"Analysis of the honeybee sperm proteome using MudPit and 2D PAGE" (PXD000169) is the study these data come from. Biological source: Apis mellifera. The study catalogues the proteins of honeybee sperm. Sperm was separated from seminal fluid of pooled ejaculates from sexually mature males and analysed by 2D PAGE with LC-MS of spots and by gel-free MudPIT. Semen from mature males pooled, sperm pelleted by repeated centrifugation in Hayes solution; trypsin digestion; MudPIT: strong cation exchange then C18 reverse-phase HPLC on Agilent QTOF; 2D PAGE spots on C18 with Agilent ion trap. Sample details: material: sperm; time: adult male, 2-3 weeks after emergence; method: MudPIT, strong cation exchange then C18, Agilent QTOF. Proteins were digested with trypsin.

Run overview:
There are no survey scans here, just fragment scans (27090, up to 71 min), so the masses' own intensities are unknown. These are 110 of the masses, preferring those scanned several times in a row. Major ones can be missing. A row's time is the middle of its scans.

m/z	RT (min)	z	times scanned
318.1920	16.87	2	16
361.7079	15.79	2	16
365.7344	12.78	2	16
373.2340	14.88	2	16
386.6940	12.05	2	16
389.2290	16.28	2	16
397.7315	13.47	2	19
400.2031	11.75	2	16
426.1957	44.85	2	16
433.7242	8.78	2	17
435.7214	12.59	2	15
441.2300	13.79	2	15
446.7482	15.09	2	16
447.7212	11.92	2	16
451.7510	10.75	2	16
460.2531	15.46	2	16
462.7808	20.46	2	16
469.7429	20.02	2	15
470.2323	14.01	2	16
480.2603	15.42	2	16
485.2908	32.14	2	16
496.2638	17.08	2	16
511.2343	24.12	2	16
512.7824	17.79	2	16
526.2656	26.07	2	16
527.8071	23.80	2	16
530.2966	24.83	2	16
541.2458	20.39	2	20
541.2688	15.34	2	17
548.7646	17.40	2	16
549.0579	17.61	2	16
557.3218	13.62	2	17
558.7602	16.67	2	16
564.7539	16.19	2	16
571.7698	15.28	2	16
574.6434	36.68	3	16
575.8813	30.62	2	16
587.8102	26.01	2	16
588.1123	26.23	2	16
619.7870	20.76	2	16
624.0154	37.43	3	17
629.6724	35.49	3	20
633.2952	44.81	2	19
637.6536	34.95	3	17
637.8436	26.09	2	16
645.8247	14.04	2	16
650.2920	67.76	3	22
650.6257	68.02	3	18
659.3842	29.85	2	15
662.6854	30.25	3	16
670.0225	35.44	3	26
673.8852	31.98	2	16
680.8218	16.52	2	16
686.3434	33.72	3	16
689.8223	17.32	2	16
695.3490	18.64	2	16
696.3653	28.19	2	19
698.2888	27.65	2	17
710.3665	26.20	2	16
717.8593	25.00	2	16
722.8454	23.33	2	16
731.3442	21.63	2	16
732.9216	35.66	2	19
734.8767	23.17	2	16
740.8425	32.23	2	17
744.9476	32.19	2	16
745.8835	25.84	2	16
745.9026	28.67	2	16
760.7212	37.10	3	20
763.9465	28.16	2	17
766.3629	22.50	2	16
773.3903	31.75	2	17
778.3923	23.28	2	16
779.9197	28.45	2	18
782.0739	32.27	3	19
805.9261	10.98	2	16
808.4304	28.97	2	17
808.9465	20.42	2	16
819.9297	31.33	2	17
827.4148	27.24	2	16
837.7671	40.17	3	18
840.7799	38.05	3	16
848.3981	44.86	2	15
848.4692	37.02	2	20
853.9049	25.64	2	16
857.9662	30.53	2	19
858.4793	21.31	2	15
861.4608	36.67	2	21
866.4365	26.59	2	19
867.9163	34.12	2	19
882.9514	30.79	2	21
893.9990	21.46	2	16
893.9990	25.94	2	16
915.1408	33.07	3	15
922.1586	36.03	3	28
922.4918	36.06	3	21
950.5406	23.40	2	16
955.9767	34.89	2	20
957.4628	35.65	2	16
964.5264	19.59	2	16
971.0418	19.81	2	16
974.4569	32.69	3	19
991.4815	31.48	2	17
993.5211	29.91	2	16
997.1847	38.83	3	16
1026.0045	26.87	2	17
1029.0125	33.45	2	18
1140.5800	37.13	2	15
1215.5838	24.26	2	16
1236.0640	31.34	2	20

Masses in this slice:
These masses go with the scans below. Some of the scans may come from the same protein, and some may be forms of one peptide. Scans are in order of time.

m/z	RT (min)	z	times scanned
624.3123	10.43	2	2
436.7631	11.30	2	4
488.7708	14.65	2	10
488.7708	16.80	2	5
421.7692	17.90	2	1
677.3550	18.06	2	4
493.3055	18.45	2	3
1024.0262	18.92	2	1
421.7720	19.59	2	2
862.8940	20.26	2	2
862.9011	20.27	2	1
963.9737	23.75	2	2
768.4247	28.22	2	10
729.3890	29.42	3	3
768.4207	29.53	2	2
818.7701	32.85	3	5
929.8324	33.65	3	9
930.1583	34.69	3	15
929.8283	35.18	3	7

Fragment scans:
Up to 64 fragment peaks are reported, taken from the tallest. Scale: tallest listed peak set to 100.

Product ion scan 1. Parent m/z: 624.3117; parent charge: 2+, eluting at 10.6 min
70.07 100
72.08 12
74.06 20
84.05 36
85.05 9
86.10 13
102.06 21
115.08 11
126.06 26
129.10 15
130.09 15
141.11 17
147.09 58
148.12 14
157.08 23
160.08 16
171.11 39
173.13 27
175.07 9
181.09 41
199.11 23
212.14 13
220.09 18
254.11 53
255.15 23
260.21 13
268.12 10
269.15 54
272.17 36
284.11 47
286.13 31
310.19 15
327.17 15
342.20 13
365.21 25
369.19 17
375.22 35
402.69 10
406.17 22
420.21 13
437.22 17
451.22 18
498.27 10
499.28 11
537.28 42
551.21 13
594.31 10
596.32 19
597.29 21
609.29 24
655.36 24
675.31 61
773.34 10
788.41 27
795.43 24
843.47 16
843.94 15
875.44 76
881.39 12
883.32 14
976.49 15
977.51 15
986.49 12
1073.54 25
Explained peaks: 70.07 [Imm-P]; 86.10 [Imm-L/I]; 129.10 [y1-18]; 130.09 [y1-17]; 175.07 [b2]; 254.11 [b3-18]; 375.22 [y3]; 537.28 [y10^2]; 675.31 [y6]; 788.41 [y7]; 875.44 [y8]; 976.49 [y9]; 977.51 [y9 iso1]; 986.49 [b10]; 1073.54 [y10]
First choice: SSPTSLANDIDK (99%)
From: Cytochrome b-c1 complex subunit 2, mitochondrial (552671, A0A7M7R8Q3)

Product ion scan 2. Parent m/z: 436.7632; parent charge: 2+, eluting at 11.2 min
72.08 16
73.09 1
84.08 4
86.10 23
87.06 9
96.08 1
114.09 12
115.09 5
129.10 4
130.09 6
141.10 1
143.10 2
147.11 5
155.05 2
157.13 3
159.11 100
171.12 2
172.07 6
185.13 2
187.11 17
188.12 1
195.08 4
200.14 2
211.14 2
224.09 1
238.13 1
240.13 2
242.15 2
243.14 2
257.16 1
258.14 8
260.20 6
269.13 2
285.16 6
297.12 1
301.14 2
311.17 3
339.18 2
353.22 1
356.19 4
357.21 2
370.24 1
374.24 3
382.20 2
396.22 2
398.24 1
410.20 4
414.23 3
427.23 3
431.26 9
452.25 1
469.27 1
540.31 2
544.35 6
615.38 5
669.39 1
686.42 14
Explained peaks: 72.08 [Imm-V]; 73.09 [Imm-V iso1]; 84.08 [Imm-K-17]; 86.10 [Imm-L/I]; 129.10 [y1-18]; 130.09 [y1-17]; 147.11 [y1]; 157.13 [int. AI-28]; 159.11 [a2]; 171.12 [int. VA]; 172.07 [int. GN]; 185.13 [int. AI]; 187.11 [b2]; 240.13 [b3-18]; 242.15 [int. VAA]; 258.14 [b3]; 260.20 [y2]; 285.16 [int. IGN]; 311.17 [b4-18]; 356.19 [int. AIGN]; 357.21 [y3-17]; 374.24 [y3]; 398.24 [int. IGNL]; 414.23 [y4-17]; 431.26 [y4]; 544.35 [y5]; 615.38 [y6]; 669.39 [y7-17]; 686.42 [y7]
First choice: SVAAIGNLK (99%)
From: Cytochrome b-c1 complex subunit 2, mitochondrial (552671, A0A7M7R8Q3)

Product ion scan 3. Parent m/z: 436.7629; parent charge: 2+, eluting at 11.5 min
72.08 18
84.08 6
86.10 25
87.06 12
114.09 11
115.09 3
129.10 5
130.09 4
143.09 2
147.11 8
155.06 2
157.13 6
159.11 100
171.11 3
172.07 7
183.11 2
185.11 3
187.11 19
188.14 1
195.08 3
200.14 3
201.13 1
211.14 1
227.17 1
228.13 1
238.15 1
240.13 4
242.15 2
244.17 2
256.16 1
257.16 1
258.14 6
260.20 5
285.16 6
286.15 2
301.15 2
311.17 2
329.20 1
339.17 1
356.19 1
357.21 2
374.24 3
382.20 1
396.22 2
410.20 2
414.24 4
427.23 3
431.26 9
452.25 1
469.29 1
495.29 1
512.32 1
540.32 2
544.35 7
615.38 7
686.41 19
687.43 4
The same precursor as scan 2 and at about the same time. Shared peaks include that scan's b3, y1, y2, y3, y4, y5, y6 and y7.
Explained peaks: 72.08 [Imm-V]; 86.10 [Imm-L/I]; 87.06 [Imm-N]; 129.10 [y1-18]; 130.09 [y1-17]; 147.11 [y1]; 159.11 [a2]; 171.11 [int. VA]; 172.07 [int. GN]; 187.11 [b2]; 200.14 [int. NL-28]; 228.13 [int. NL]; 240.13 [b3-18]; 242.15 [int. VAA]; 256.16 [int. AAI]; 258.14 [b3]; 260.20 [y2]; 285.16 [int. IGN]; 311.17 [b4-18]; 356.19 [int. AIGN]; 357.21 [y3-17]; 374.24 [y3]; 414.24 [y4-17]; 431.26 [y4]; 544.35 [y5]; 615.38 [y6]; 686.41 [y7]; 687.43 [y7 iso1]
First choice: SVAAIGNLK (99%)
From: Cytochrome b-c1 complex subunit 2, mitochondrial (552671, A0A7M7R8Q3)

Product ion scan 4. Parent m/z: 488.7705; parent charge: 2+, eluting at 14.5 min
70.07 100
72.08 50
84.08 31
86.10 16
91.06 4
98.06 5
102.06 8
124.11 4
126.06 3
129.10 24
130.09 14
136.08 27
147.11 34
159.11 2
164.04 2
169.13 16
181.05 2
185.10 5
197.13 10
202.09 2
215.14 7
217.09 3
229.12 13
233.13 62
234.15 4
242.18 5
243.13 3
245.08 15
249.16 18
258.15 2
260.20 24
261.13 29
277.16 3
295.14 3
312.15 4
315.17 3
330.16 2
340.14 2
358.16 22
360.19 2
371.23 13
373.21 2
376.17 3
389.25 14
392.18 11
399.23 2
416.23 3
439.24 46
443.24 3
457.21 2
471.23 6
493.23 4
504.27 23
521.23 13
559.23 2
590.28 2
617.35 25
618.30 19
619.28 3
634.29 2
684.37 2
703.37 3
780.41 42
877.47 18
Explained peaks: 70.07 [Imm-P]; 72.08 [Imm-V]; 84.08 [Imm-K-17]; 86.10 [Imm-L/I]; 129.10 [y1-18]; 130.09 [y1-17]; 136.08 [Imm-Y]; 169.13 [a2]; 197.13 [b2]; 217.09 [int. DE-28]; 229.12 [int. ID]; 233.13 [int. PY-28]; 245.08 [int. DE]; 249.16 [int. YI-28]; 260.20 [y2]; 261.13 [int. PY]; 277.16 [int. YI]; 360.19 [b3]; 371.23 [y3-18]; 389.25 [y3]; 392.18 [int. YID]; 439.24 [y7^2]; 504.27 [y4]; 521.23 [int. YIDE]; 617.35 [y5]; 780.41 [y6]; 877.47 [y7]
First choice: VPYIDELK (99%)
From: Cytochrome b-c1 complex subunit 2, mitochondrial (552671, A0A7M7R8Q3)

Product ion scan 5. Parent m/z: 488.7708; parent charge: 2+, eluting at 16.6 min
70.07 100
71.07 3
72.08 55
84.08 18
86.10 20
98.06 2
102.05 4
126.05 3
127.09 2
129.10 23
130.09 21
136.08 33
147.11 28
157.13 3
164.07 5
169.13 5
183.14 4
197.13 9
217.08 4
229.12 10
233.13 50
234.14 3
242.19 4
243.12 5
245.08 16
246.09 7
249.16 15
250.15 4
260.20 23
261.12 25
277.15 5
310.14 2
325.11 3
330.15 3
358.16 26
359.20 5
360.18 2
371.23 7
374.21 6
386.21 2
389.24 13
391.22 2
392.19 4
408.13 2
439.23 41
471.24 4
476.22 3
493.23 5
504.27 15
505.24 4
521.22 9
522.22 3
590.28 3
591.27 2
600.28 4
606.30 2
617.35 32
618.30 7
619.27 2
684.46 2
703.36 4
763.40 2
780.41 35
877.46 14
The same precursor as scan 4, but 2 min later. Recurring here: scan 4's b2, y2, y3, y4, y5, y6, y7 and y7^2.
Explained peaks: 70.07 [Imm-P]; 72.08 [Imm-V]; 84.08 [Imm-K-17]; 86.10 [Imm-L/I]; 102.05 [Imm-E]; 129.10 [y1-18]; 130.09 [y1-17]; 136.08 [Imm-Y]; 147.11 [y1]; 169.13 [a2]; 197.13 [b2]; 217.08 [int. DE-28]; 229.12 [int. ID]; 233.13 [int. PY-28]; 234.14 [int. PY-28 iso1]; 242.19 [y2-18]; 245.08 [int. DE]; 249.16 [int. YI-28]; 260.20 [y2]; 261.12 [int. PY]; 277.15 [int. YI]; 358.16 [int. IDE]; 360.18 [b3]; 371.23 [y3-18]; 374.21 [int. PYI]; 389.24 [y3]; 439.23 [y7^2]; 471.24 [int. IDEL]; 504.27 [y4]; 521.22 [int. YIDE]; 522.22 [int. YIDE iso1]; 617.35 [y5]; 763.40 [y6-17]; 780.41 [y6]; 877.46 [y7]
First choice: VPYIDELK (99%)
From: Cytochrome b-c1 complex subunit 2, mitochondrial (552671, A0A7M7R8Q3)

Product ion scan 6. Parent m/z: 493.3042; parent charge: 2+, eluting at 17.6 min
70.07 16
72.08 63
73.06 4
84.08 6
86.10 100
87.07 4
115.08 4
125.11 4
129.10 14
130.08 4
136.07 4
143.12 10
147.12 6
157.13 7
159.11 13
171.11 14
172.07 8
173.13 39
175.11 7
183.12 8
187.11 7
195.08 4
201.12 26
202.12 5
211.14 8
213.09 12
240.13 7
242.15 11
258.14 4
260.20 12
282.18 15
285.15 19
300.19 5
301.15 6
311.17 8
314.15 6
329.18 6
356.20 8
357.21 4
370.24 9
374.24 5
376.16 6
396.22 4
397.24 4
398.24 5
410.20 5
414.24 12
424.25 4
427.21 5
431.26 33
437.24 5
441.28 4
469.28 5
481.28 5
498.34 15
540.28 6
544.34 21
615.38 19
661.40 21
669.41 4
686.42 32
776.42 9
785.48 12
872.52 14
Against scan 2, this peptide measures about 113.08 Da heavier. Shared peaks include scan 2's y1, y2, y3, y4, y5, y6 and y7. Moved by the same mass: that scan's b2 to 300.19 (b3 here).
Explained peaks: 72.08 [Imm-V]; 84.08 [Imm-K-17]; 86.10 [a1]; 129.10 [y1-18]; 130.08 [y1-17]; 143.12 [int. VA-28]; 147.12 [y1]; 159.11 [int. SV-28]; 171.11 [int. VA]; 172.07 [int. GN]; 173.13 [a2]; 187.11 [int. SV]; 201.12 [b2]; 240.13 [int. SVA-18]; 242.15 [int. VAA]; 258.14 [int. SVA]; 260.20 [y2]; 282.18 [b3-18]; 285.15 [int. IGN]; 300.19 [b3]; 329.18 [int. SVAA]; 357.21 [y3-17]; 374.24 [y3]; 398.24 [int. IGNL]; 414.24 [y4-17]; 424.25 [b5-18]; 431.26 [y4]; 544.34 [y5]; 615.38 [y6]; 669.41 [y7-17]; 686.42 [y7]; 785.48 [y8]; 872.52 [y9]
First choice: LSVAAIGNLK (99%)
From: Cytochrome b-c1 complex subunit 2, mitochondrial (552671, A0A7M7R8Q3)

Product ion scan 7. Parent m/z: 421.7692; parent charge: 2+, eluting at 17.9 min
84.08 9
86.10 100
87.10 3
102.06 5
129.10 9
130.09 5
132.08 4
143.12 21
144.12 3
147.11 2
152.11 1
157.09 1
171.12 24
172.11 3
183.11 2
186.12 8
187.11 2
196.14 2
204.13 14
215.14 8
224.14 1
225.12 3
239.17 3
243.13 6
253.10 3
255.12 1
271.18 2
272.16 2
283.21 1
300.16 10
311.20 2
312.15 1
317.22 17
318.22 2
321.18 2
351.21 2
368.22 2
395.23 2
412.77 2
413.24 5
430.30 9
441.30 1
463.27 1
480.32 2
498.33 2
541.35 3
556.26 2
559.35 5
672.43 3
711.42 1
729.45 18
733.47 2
Explained peaks: 84.08 [Imm-K-17]; 86.10 [Imm-L/I]; 87.10 [Imm-L/I iso1]; 102.06 [Imm-E]; 129.10 [y1-18]; 130.09 [y1-17]; 143.12 [a2]; 144.12 [a2 iso1]; 147.11 [y1]; 171.12 [b2]; 186.12 [y2-18]; 187.11 [y2-17]; 204.13 [y2]; 215.14 [int. LE-28]; 225.12 [int. LE-18]; 243.13 [int. LE]; 271.18 [y5-18^2]; 300.16 [int. GLE]; 317.22 [y3]; 395.23 [b4-18]; 412.77 [precursor-18^2]; 413.24 [b4]; 430.30 [y4]; 541.35 [y5-18]; 559.35 [y5]; 672.43 [y6]; 711.42 [y7-18]; 729.45 [y7]
First choice: IGLELLGK (98%)
From: 15-hydroxyprostaglandin dehydrogenase [NAD(+)] (100576781, A0A7M7IT45)

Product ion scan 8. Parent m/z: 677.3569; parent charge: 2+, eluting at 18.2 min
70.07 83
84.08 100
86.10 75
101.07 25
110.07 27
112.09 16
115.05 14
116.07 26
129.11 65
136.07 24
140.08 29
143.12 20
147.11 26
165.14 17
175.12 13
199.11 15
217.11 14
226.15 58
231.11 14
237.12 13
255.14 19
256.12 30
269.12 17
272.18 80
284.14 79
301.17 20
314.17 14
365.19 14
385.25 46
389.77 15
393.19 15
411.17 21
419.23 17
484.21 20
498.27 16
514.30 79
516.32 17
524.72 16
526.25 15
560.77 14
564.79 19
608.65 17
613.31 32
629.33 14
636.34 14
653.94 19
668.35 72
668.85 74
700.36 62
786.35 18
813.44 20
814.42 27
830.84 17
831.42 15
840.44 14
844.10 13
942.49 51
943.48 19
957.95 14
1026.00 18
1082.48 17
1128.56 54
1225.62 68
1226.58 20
Explained peaks: 70.07 [Imm-P]; 86.10 [Imm-L/I]; 112.09 [Imm-R-17]; 175.12 [y1]; 226.15 [b2]; 255.14 [y2-17]; 272.18 [y2]; 284.14 [int. PW]; 314.17 [int. EIA]; 385.25 [y3]; 514.30 [y4]; 564.79 [y9^2]; 613.31 [y10^2]; 629.33 [y5]; 636.34 [b5-18]; 668.35 [precursor-18^2]; 668.85 [precursor-17^2]; 700.36 [y6]; 813.44 [y7]; 840.44 [b7]; 942.49 [y8]; 943.48 [y8 iso1]; 1128.56 [y9]; 1225.62 [y10]
First choice: KPWEIADELPR (99%)
From: Cytochrome b-c1 complex subunit 2, mitochondrial (552671, A0A7M7R8Q3)

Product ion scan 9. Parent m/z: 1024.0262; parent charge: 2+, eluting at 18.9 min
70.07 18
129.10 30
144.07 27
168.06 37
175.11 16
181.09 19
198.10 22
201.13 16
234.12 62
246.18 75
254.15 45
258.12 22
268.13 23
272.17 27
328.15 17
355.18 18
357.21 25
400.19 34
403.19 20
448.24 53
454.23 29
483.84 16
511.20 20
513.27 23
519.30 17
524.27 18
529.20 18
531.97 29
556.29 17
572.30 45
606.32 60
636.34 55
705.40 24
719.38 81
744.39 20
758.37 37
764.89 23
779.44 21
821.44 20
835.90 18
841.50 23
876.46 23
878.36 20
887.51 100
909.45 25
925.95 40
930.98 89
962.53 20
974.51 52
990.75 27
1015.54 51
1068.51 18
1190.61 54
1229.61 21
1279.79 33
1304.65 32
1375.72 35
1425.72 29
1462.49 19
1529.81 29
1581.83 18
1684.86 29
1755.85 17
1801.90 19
Explained peaks: 70.07 [Imm-P]; 129.10 [y1-18]; 246.18 [y2]; 448.24 [y4]; 454.23 [b5-18]; 606.32 [y6]; 719.38 [y7]; 764.89 [b15^2]; 779.44 [y15-18^2]; 930.98 [y18^2]; 962.53 [y9]; 974.51 [y19^2]; 1015.54 [precursor-17^2]; 1068.51 [b11-17]; 1190.61 [y11]; 1304.65 [y12]; 1375.72 [y13]; 1581.83 [b16-18]; 1755.85 [y17-18]; 1801.90 [b18]
First choice: VSSPTSLANDIDKISASDVK (99%)
From: Cytochrome b-c1 complex subunit 2, mitochondrial (552671, A0A7M7R8Q3)

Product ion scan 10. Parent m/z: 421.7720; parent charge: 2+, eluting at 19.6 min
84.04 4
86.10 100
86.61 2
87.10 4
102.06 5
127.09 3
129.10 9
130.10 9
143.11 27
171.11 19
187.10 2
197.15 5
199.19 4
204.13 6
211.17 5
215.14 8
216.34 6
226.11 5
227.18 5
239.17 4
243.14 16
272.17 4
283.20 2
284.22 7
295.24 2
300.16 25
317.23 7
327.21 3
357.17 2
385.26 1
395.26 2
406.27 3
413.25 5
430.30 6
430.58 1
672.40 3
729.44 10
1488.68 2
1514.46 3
The same precursor as scan 7, but 2 min later. Recurring here: scan 7's y2, y3, y4 and y7.
Explained peaks: 84.04 [Imm-E-18]; 86.10 [Imm-L/I]; 87.10 [Imm-L/I iso1]; 102.06 [Imm-E]; 143.11 [a2]; 171.11 [b2]; 187.10 [y2-17]; 204.13 [y2]; 215.14 [int. LE-28]; 227.18 [int. LL]; 243.14 [int. LE]; 300.16 [int. GLE]; 317.23 [y3]; 413.25 [b4]; 430.30 [y4]; 729.44 [y7]
First choice: IGLELLGK (99%)
From: 15-hydroxyprostaglandin dehydrogenase [NAD(+)] (100576781, A0A7M7IT45)

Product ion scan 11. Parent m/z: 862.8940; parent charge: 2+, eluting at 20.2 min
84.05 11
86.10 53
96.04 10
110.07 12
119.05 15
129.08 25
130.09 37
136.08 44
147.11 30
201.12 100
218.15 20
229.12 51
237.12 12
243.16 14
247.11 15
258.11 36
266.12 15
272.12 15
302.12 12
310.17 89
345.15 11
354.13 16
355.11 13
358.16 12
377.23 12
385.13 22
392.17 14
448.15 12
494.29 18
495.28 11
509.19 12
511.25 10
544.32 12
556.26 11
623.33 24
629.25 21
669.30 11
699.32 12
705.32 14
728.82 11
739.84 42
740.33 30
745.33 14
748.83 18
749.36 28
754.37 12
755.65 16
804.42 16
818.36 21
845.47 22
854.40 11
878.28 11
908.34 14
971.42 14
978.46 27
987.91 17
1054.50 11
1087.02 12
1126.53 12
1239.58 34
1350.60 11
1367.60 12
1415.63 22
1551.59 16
Explained peaks: 84.05 [Imm-E-18]; 86.10 [Imm-L/I]; 110.07 [Imm-H]; 130.09 [y1-17]; 136.08 [Imm-Y]; 147.11 [y1]; 201.12 [a2]; 229.12 [b2]; 258.11 [int. EQ]; 310.17 [y2]; 358.16 [b3]; 494.29 [y4]; 623.33 [y5]; 699.32 [b12-18^2]; 739.84 [y12-18^2]; 740.33 [y12-17^2]; 748.83 [y12^2]; 754.37 [y6]; 854.40 [precursor-17^2]; 971.42 [b8]; 978.46 [y8]; 1239.58 [y10]; 1350.60 [y11-17]; 1367.60 [y11]; 1415.63 [b12]
First choice: DIEQNFSHMEALYK (99%)
From: Isoaspartyl peptidase/L-asparaginase (LOC102655798, A0A7M7GVF9)

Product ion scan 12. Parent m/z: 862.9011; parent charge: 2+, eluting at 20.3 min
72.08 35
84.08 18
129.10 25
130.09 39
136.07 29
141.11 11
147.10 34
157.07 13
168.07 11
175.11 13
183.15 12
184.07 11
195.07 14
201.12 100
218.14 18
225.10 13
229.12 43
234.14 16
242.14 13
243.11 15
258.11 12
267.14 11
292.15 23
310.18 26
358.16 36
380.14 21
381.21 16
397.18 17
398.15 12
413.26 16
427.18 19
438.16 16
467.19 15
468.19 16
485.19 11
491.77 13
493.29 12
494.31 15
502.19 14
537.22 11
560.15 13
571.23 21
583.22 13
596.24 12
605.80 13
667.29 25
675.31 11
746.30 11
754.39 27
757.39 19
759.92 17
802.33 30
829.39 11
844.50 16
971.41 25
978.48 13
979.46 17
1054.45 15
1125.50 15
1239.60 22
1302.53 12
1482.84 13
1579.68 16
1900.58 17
The same precursor as scan 11 and at about the same time. Recurring here: scan 11's b2, b3, b8, y2, y4, y8 and y10.
Explained peaks: 129.10 [y1-18]; 130.09 [y1-17]; 136.07 [Imm-Y]; 201.12 [a2]; 229.12 [b2]; 310.18 [y2]; 358.16 [b3]; 380.14 [int. HME-18]; 398.15 [int. HME]; 494.31 [y4]; 583.22 [b5-17]; 675.31 [y11-18^2]; 754.39 [y6]; 971.41 [b8]; 978.48 [y8]; 1125.50 [y9]; 1239.60 [y10]; 1302.53 [b11]
First choice: DIEQNFSHMEALYK (99%)
From: Isoaspartyl peptidase/L-asparaginase (LOC102655798, A0A7M7GVF9)

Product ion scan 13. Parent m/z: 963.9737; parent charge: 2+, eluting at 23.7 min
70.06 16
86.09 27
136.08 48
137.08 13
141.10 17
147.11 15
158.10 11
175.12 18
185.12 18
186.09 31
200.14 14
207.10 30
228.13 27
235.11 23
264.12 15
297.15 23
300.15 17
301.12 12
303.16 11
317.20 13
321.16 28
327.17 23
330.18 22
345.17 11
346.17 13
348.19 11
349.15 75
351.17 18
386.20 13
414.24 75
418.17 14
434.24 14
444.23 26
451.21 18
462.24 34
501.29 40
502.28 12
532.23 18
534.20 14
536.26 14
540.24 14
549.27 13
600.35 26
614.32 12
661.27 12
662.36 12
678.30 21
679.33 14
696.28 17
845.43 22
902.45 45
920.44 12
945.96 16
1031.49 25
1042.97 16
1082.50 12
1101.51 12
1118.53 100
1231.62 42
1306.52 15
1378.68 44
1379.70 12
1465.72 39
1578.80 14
Explained peaks: 70.06 [Imm-P]; 86.09 [Imm-L/I]; 136.08 [Imm-Y]; 137.08 [Imm-Y iso1]; 158.10 [y1-17]; 175.12 [y1]; 186.09 [int. AN]; 200.14 [int. NL-28]; 228.13 [int. NL]; 235.11 [b2]; 317.20 [y3]; 321.16 [a3]; 327.17 [int. SPAA]; 330.18 [int. LSF-18]; 348.19 [int. LSF]; 349.15 [b3]; 386.20 [int. ANLS]; 414.24 [y4]; 434.24 [a4]; 444.23 [b4-18]; 462.24 [b4]; 501.29 [y5]; 532.23 [b5-17]; 549.27 [b5]; 600.35 [y6]; 679.33 [b6-17]; 845.43 [y8]; 902.45 [y9]; 1031.49 [y10]; 1082.50 [b10]; 1101.51 [y11-17]; 1118.53 [y11]; 1231.62 [y12]; 1378.68 [y13]; 1379.70 [y13 iso1]; 1465.72 [y14]; 1578.80 [y15]
First choice: YANLSFLSEGNMVSPAAR (99%)
From: Isoaspartyl peptidase/L-asparaginase (LOC102655798, A0A7M7GVF9)

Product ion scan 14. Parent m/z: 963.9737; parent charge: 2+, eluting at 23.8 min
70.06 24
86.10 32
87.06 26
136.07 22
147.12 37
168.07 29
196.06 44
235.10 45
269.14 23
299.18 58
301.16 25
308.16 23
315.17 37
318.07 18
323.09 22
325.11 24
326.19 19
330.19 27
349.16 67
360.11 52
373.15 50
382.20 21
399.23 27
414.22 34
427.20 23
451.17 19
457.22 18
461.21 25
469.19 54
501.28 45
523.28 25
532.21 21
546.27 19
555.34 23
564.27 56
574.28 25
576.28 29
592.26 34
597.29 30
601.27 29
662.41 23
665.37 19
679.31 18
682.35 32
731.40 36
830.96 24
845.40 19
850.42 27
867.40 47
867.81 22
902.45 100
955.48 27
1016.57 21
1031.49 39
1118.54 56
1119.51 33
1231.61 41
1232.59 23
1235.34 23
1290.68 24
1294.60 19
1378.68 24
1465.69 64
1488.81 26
Same precursor as scan 13 and at about the same time. The peaks in common include that scan's b2, b3, y5, y9, y10, y11, y12 and y13.
Explained peaks: 70.06 [Imm-P]; 86.10 [Imm-L/I]; 87.06 [Imm-N]; 136.07 [Imm-Y]; 235.10 [b2]; 299.18 [int. ANL]; 315.17 [int. NLS]; 349.16 [b3]; 501.28 [y5]; 679.31 [b6-17]; 731.40 [y7]; 845.40 [y8]; 902.45 [y9]; 955.48 [precursor-17^2]; 1031.49 [y10]; 1118.54 [y11]; 1231.61 [y12]; 1378.68 [y13]; 1465.69 [y14]
First choice: YANLSFLSEGNMVSPAAR (99%)
From: Isoaspartyl peptidase/L-asparaginase (LOC102655798, A0A7M7GVF9)

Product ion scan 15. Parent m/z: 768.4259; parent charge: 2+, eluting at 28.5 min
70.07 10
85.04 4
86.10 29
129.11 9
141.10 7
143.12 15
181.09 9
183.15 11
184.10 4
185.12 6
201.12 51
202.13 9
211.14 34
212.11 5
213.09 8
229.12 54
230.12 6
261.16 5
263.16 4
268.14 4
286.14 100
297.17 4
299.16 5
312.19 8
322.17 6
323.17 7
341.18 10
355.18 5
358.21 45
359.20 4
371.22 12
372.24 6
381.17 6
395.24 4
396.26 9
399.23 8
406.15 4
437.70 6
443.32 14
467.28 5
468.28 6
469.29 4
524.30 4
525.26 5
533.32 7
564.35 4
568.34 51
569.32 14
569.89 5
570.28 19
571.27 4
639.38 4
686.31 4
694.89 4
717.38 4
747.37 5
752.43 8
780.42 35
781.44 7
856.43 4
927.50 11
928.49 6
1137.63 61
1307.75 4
Explained peaks: 70.07 [Imm-P]; 86.10 [Imm-L/I]; 129.11 [y1-18]; 183.15 [int. LP-28]; 201.12 [a2]; 202.13 [a2 iso1]; 211.14 [int. LP]; 213.09 [int. PD]; 229.12 [b2]; 261.16 [y2]; 268.14 [b3-18]; 286.14 [b3]; 341.18 [y3-17]; 358.21 [y3]; 399.23 [b4]; 568.34 [y5]; 569.32 [y10^2]; 780.42 [y7]; 927.50 [y8]; 928.49 [y8 iso1]; 1137.63 [y10]; 1307.75 [y12]
First choice: DIGLPIFPDPLPNK (99%)
From: 15-hydroxyprostaglandin dehydrogenase [NAD(+)] (100576781, A0A7M7IT45)

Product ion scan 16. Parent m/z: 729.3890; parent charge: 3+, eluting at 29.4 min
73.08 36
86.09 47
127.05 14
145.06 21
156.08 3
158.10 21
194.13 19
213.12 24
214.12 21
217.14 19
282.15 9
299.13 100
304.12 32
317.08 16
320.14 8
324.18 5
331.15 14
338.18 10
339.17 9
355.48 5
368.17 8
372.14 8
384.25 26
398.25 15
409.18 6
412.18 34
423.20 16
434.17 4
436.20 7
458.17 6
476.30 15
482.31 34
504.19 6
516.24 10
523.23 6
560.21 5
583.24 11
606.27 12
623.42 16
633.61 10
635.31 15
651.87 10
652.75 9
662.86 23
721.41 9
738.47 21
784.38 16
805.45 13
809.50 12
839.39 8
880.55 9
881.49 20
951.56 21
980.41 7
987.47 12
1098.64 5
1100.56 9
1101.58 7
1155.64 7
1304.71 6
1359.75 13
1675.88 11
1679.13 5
Explained peaks: 86.09 [Imm-L/I]; 158.10 [a2]; 282.15 [b3-17]; 398.25 [b4]; 476.30 [y9^2]; 623.42 [y5]; 651.87 [y12^2]; 721.41 [y6-17]; 738.47 [y6]; 809.50 [y7]; 880.55 [y8]; 951.56 [y9]; 1098.64 [y10]; 1155.64 [y11]; 1359.75 [y13]; 1675.88 [y17]
First choice: NAIVLGGSDGFGFAAADHLLLK (99%)
From: 15-hydroxyprostaglandin dehydrogenase [NAD(+)] (100576781, A0A7M7IT45)

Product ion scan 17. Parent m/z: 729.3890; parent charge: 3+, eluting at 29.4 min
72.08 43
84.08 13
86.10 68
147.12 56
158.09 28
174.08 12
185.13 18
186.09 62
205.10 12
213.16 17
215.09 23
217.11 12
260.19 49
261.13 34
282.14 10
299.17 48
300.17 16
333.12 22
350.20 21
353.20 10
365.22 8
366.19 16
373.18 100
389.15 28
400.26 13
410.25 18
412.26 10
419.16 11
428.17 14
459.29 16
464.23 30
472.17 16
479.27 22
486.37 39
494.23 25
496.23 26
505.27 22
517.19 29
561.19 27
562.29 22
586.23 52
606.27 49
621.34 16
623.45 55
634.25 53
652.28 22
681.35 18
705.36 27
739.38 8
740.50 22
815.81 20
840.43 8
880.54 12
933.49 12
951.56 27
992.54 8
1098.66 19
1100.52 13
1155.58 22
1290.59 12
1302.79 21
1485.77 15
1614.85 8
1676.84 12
Explained peaks: 84.08 [Imm-K-17]; 86.10 [Imm-L/I]; 147.12 [y1]; 158.09 [a2]; 186.09 [b2]; 260.19 [y2]; 282.14 [b3-17]; 299.17 [b3]; 366.19 [int. DHL]; 479.27 [int. DHLL]; 486.37 [y4]; 623.45 [y5]; 880.54 [y8]; 951.56 [y9]; 992.54 [y20-17^2]; 1098.66 [y10]; 1302.79 [y12]
First choice: NAIVLGGSDGFGFAAADHLLLK (90%)
From: 15-hydroxyprostaglandin dehydrogenase [NAD(+)] (100576781, A0A7M7IT45)

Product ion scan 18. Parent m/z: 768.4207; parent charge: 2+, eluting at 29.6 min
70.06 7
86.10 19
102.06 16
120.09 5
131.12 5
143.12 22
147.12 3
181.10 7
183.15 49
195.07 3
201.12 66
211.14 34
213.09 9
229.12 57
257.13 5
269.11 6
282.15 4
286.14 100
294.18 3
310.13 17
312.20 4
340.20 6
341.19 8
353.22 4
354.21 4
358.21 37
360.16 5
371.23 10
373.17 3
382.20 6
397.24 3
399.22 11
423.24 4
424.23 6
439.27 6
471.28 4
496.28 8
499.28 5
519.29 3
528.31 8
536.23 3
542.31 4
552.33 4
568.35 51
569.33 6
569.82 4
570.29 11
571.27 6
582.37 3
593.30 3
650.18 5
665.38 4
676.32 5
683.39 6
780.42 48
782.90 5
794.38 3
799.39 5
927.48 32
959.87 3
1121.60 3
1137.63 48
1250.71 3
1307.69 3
Same precursor as scan 15. Recurring here: scan 15's b3, b4, y3, y5, y7, y8, y10 and y10^2.
Explained peaks: 70.06 [Imm-P]; 86.10 [Imm-L/I]; 147.12 [y1]; 183.15 [int. LP-28]; 201.12 [a2]; 211.14 [int. LP]; 213.09 [int. PD]; 229.12 [b2]; 286.14 [b3]; 310.13 [int. PDP]; 340.20 [y3-18]; 341.19 [y3-17]; 358.21 [y3]; 382.20 [y7-17^2]; 399.22 [b4]; 471.28 [y4]; 496.28 [b5]; 568.35 [y5]; 569.33 [y10^2]; 570.29 [int. PIFPD]; 665.38 [y6-18]; 683.39 [y6]; 780.42 [y7]; 927.48 [y8]; 1137.63 [y10]; 1250.71 [y11]; 1307.69 [y12]
First choice: DIGLPIFPDPLPNK (99%)
From: 15-hydroxyprostaglandin dehydrogenase [NAD(+)] (100576781, A0A7M7IT45)

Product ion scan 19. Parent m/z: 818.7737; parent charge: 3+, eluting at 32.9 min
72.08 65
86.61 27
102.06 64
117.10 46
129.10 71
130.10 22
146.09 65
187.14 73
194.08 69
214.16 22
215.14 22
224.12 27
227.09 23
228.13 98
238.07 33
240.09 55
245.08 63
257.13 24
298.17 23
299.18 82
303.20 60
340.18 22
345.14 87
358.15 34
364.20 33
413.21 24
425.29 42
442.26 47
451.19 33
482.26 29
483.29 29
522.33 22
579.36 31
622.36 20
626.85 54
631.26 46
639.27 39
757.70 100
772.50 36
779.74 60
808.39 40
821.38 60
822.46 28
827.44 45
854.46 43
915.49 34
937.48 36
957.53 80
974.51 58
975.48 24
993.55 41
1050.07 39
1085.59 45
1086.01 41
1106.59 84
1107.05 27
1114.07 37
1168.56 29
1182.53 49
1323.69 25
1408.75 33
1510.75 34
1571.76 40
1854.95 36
Explained peaks: none
First choice: unidentified

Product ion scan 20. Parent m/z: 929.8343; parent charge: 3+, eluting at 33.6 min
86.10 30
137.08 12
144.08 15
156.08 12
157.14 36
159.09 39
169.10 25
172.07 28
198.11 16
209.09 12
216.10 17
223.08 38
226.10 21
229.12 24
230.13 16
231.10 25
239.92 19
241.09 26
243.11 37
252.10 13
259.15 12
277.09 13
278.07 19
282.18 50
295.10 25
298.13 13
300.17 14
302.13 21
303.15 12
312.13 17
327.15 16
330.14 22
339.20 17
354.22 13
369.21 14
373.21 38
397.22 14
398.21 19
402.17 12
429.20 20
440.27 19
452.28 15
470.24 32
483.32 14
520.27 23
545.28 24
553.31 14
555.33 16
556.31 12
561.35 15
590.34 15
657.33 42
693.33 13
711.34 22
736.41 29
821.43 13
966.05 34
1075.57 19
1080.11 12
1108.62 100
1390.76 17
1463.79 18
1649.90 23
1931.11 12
Explained peaks: 159.09 [Imm-W]; 172.07 [b2]; 216.10 [int. GSA]; 231.10 [a3]; 241.09 [b3-18]; 282.18 [int. PAI]; 298.13 [int. EPA]; 312.13 [b4-18]; 330.14 [b4]; 339.20 [int. QIP]; 369.21 [int. PAIS]; 373.21 [y3]; 402.17 [int. GSAW]; 429.20 [int. SVNQ]; 452.28 [int. IPQL]; 520.27 [y4]; 657.33 [y5]; 711.34 [b7-17]; 736.41 [int. PQLLHF]; 966.05 [y17^2]; 1080.11 [y19^2]; 1108.62 [y9]; 1463.79 [y12]; 1649.90 [y14]; 1931.11 [y17]
First choice: NGSAWLVEPAISVNQIPQLLHFPEK (90%)
From: 15-hydroxyprostaglandin dehydrogenase [NAD(+)] (100576781, A0A7M7IT45)

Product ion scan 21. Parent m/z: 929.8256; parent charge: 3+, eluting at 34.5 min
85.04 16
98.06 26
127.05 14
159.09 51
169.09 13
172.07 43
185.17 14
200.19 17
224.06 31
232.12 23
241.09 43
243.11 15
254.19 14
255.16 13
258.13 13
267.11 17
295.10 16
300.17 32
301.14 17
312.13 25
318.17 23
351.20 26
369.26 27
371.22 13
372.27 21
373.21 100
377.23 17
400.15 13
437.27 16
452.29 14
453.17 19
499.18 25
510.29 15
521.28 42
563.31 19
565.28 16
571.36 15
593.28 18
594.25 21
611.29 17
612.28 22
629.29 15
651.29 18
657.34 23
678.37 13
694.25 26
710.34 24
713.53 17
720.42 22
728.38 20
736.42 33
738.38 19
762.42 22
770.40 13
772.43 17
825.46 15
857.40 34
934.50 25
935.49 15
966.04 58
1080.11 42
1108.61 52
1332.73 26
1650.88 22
Same precursor as scan 20. The peaks in common include that scan's b2, y3, y5, y9, y17^2 and y19^2.
Explained peaks: 159.09 [Imm-W]; 172.07 [b2]; 241.09 [b3-18]; 243.11 [int. NQ]; 258.13 [int. AW]; 300.17 [int. WL]; 312.13 [b4-18]; 373.21 [y3]; 452.29 [int. IPQL]; 499.18 [b5-17]; 611.29 [b6-18]; 612.28 [b6-17]; 629.29 [b6]; 657.34 [y5]; 710.34 [b7-18]; 728.38 [b7]; 736.42 [int. PQLLHF]; 770.40 [y6]; 825.46 [y14^2]; 857.40 [b8]; 966.04 [y17^2]; 1080.11 [y19^2]; 1108.61 [y9]; 1332.73 [y11-17]
First choice: NGSAWLVEPAISVNQIPQLLHFPEK (90%)
From: 15-hydroxyprostaglandin dehydrogenase [NAD(+)] (100576781, A0A7M7IT45)

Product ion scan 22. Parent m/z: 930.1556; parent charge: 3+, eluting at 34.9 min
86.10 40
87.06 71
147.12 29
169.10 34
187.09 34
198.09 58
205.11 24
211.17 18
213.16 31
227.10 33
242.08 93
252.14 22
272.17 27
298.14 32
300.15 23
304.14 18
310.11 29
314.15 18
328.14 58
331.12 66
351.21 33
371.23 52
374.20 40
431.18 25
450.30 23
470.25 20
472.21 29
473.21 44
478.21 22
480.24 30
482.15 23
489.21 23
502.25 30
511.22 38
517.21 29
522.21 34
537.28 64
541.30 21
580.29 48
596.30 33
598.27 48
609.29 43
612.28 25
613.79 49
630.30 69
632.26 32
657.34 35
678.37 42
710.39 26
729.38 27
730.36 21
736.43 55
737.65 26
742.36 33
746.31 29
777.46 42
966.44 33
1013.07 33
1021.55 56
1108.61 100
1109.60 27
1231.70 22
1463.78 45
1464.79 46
Compared with scan 20, the neutral mass is about 0.96 Da heavier. Recurring here: scan 20's y5, y9 and y12.
Explained peaks: 86.10 [Imm-L/I]; 87.06 [Imm-N]; 147.12 [y1]; 242.08 [b3-18]; 252.14 [y4-17^2]; 298.14 [int. EPA]; 331.12 [b4]; 371.23 [int. AISV]; 489.21 [a5]; 502.25 [y4-18]; 517.21 [b5]; 612.28 [b6-18]; 630.30 [b6]; 657.34 [y5]; 729.38 [b7]; 736.43 [int. PQLLHF]; 1021.55 [y18-18^2]; 1108.61 [y9]; 1109.60 [y9 iso1]; 1463.78 [y12]; 1464.79 [y12 iso1]
First choice: N(deam)GSAWLVEPAISVNQIPQLLHFPEK (90%)
From: 15-hydroxyprostaglandin dehydrogenase [NAD(+)] (100576781, A0A7M7IT45)

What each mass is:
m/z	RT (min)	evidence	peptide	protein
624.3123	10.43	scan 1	SSPTSLANDIDK	Cytochrome b-c1 complex subunit 2, mitochondrial (A0A7M7R8Q3)
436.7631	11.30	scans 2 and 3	SVAAIGNLK	Cytochrome b-c1 complex subunit 2, mitochondrial (A0A7M7R8Q3)
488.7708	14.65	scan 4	VPYIDELK	Cytochrome b-c1 complex subunit 2, mitochondrial (A0A7M7R8Q3)
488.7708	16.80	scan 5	VPYIDELK	Cytochrome b-c1 complex subunit 2, mitochondrial (A0A7M7R8Q3)
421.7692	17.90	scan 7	IGLELLGK	15-hydroxyprostaglandin dehydrogenase [NAD(+)] (A0A7M7IT45)
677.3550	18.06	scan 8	KPWEIADELPR	Cytochrome b-c1 complex subunit 2, mitochondrial (A0A7M7R8Q3)
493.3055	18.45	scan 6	LSVAAIGNLK	Cytochrome b-c1 complex subunit 2, mitochondrial (A0A7M7R8Q3)
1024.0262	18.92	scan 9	VSSPTSLANDIDKISASDVK	Cytochrome b-c1 complex subunit 2, mitochondrial (A0A7M7R8Q3)
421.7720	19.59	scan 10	IGLELLGK	15-hydroxyprostaglandin dehydrogenase [NAD(+)] (A0A7M7IT45)
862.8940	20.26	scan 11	DIEQNFSHMEALYK	Isoaspartyl peptidase/L-asparaginase (A0A7M7GVF9)
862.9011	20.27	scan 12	DIEQNFSHMEALYK	Isoaspartyl peptidase/L-asparaginase (A0A7M7GVF9)
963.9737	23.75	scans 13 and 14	YANLSFLSEGNMVSPAAR	Isoaspartyl peptidase/L-asparaginase (A0A7M7GVF9)
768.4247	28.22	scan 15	DIGLPIFPDPLPNK	15-hydroxyprostaglandin dehydrogenase [NAD(+)] (A0A7M7IT45)
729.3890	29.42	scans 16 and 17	NAIVLGGSDGFGFAAADHLLLK	15-hydroxyprostaglandin dehydrogenase [NAD(+)] (A0A7M7IT45)
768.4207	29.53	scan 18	DIGLPIFPDPLPNK	15-hydroxyprostaglandin dehydrogenase [NAD(+)] (A0A7M7IT45)
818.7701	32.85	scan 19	unassigned	-
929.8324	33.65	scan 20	NGSAWLVEPAISVNQIPQLLHFPEK	15-hydroxyprostaglandin dehydrogenase [NAD(+)] (A0A7M7IT45)
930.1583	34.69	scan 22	N(deam)GSAWLVEPAISVNQIPQLLHFPEK	15-hydroxyprostaglandin dehydrogenase [NAD(+)] (A0A7M7IT45)
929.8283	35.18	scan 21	NGSAWLVEPAISVNQIPQLLHFPEK	15-hydroxyprostaglandin dehydrogenase [NAD(+)] (A0A7M7IT45)

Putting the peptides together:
- Scans 1, 2, 3, 4, 5, 6, 8 and 9: 6 peptides of Cytochrome b-c1 complex subunit 2, mitochondrial (552671, A0A7M7R8Q3). These scans cover residues 141-151, 394-413, 424-433 and 435-442 of its 442 residues.
- Scans 7, 10, 15, 16, 17, 18, 20, 21 and 22: 4 peptides of 15-hydroxyprostaglandin dehydrogenase [NAD(+)] (100576781, A0A7M7IT45). These scans cover residues 68-89, 175-182, 249-262 and 291-315 of its 369 residues.
- Scans 11, 12, 13 and 14: 2 peptides of Isoaspartyl peptidase/L-asparaginase (LOC102655798, A0A7M7GVF9). These scans cover residues 148-165 and 262-275 of its 361 residues.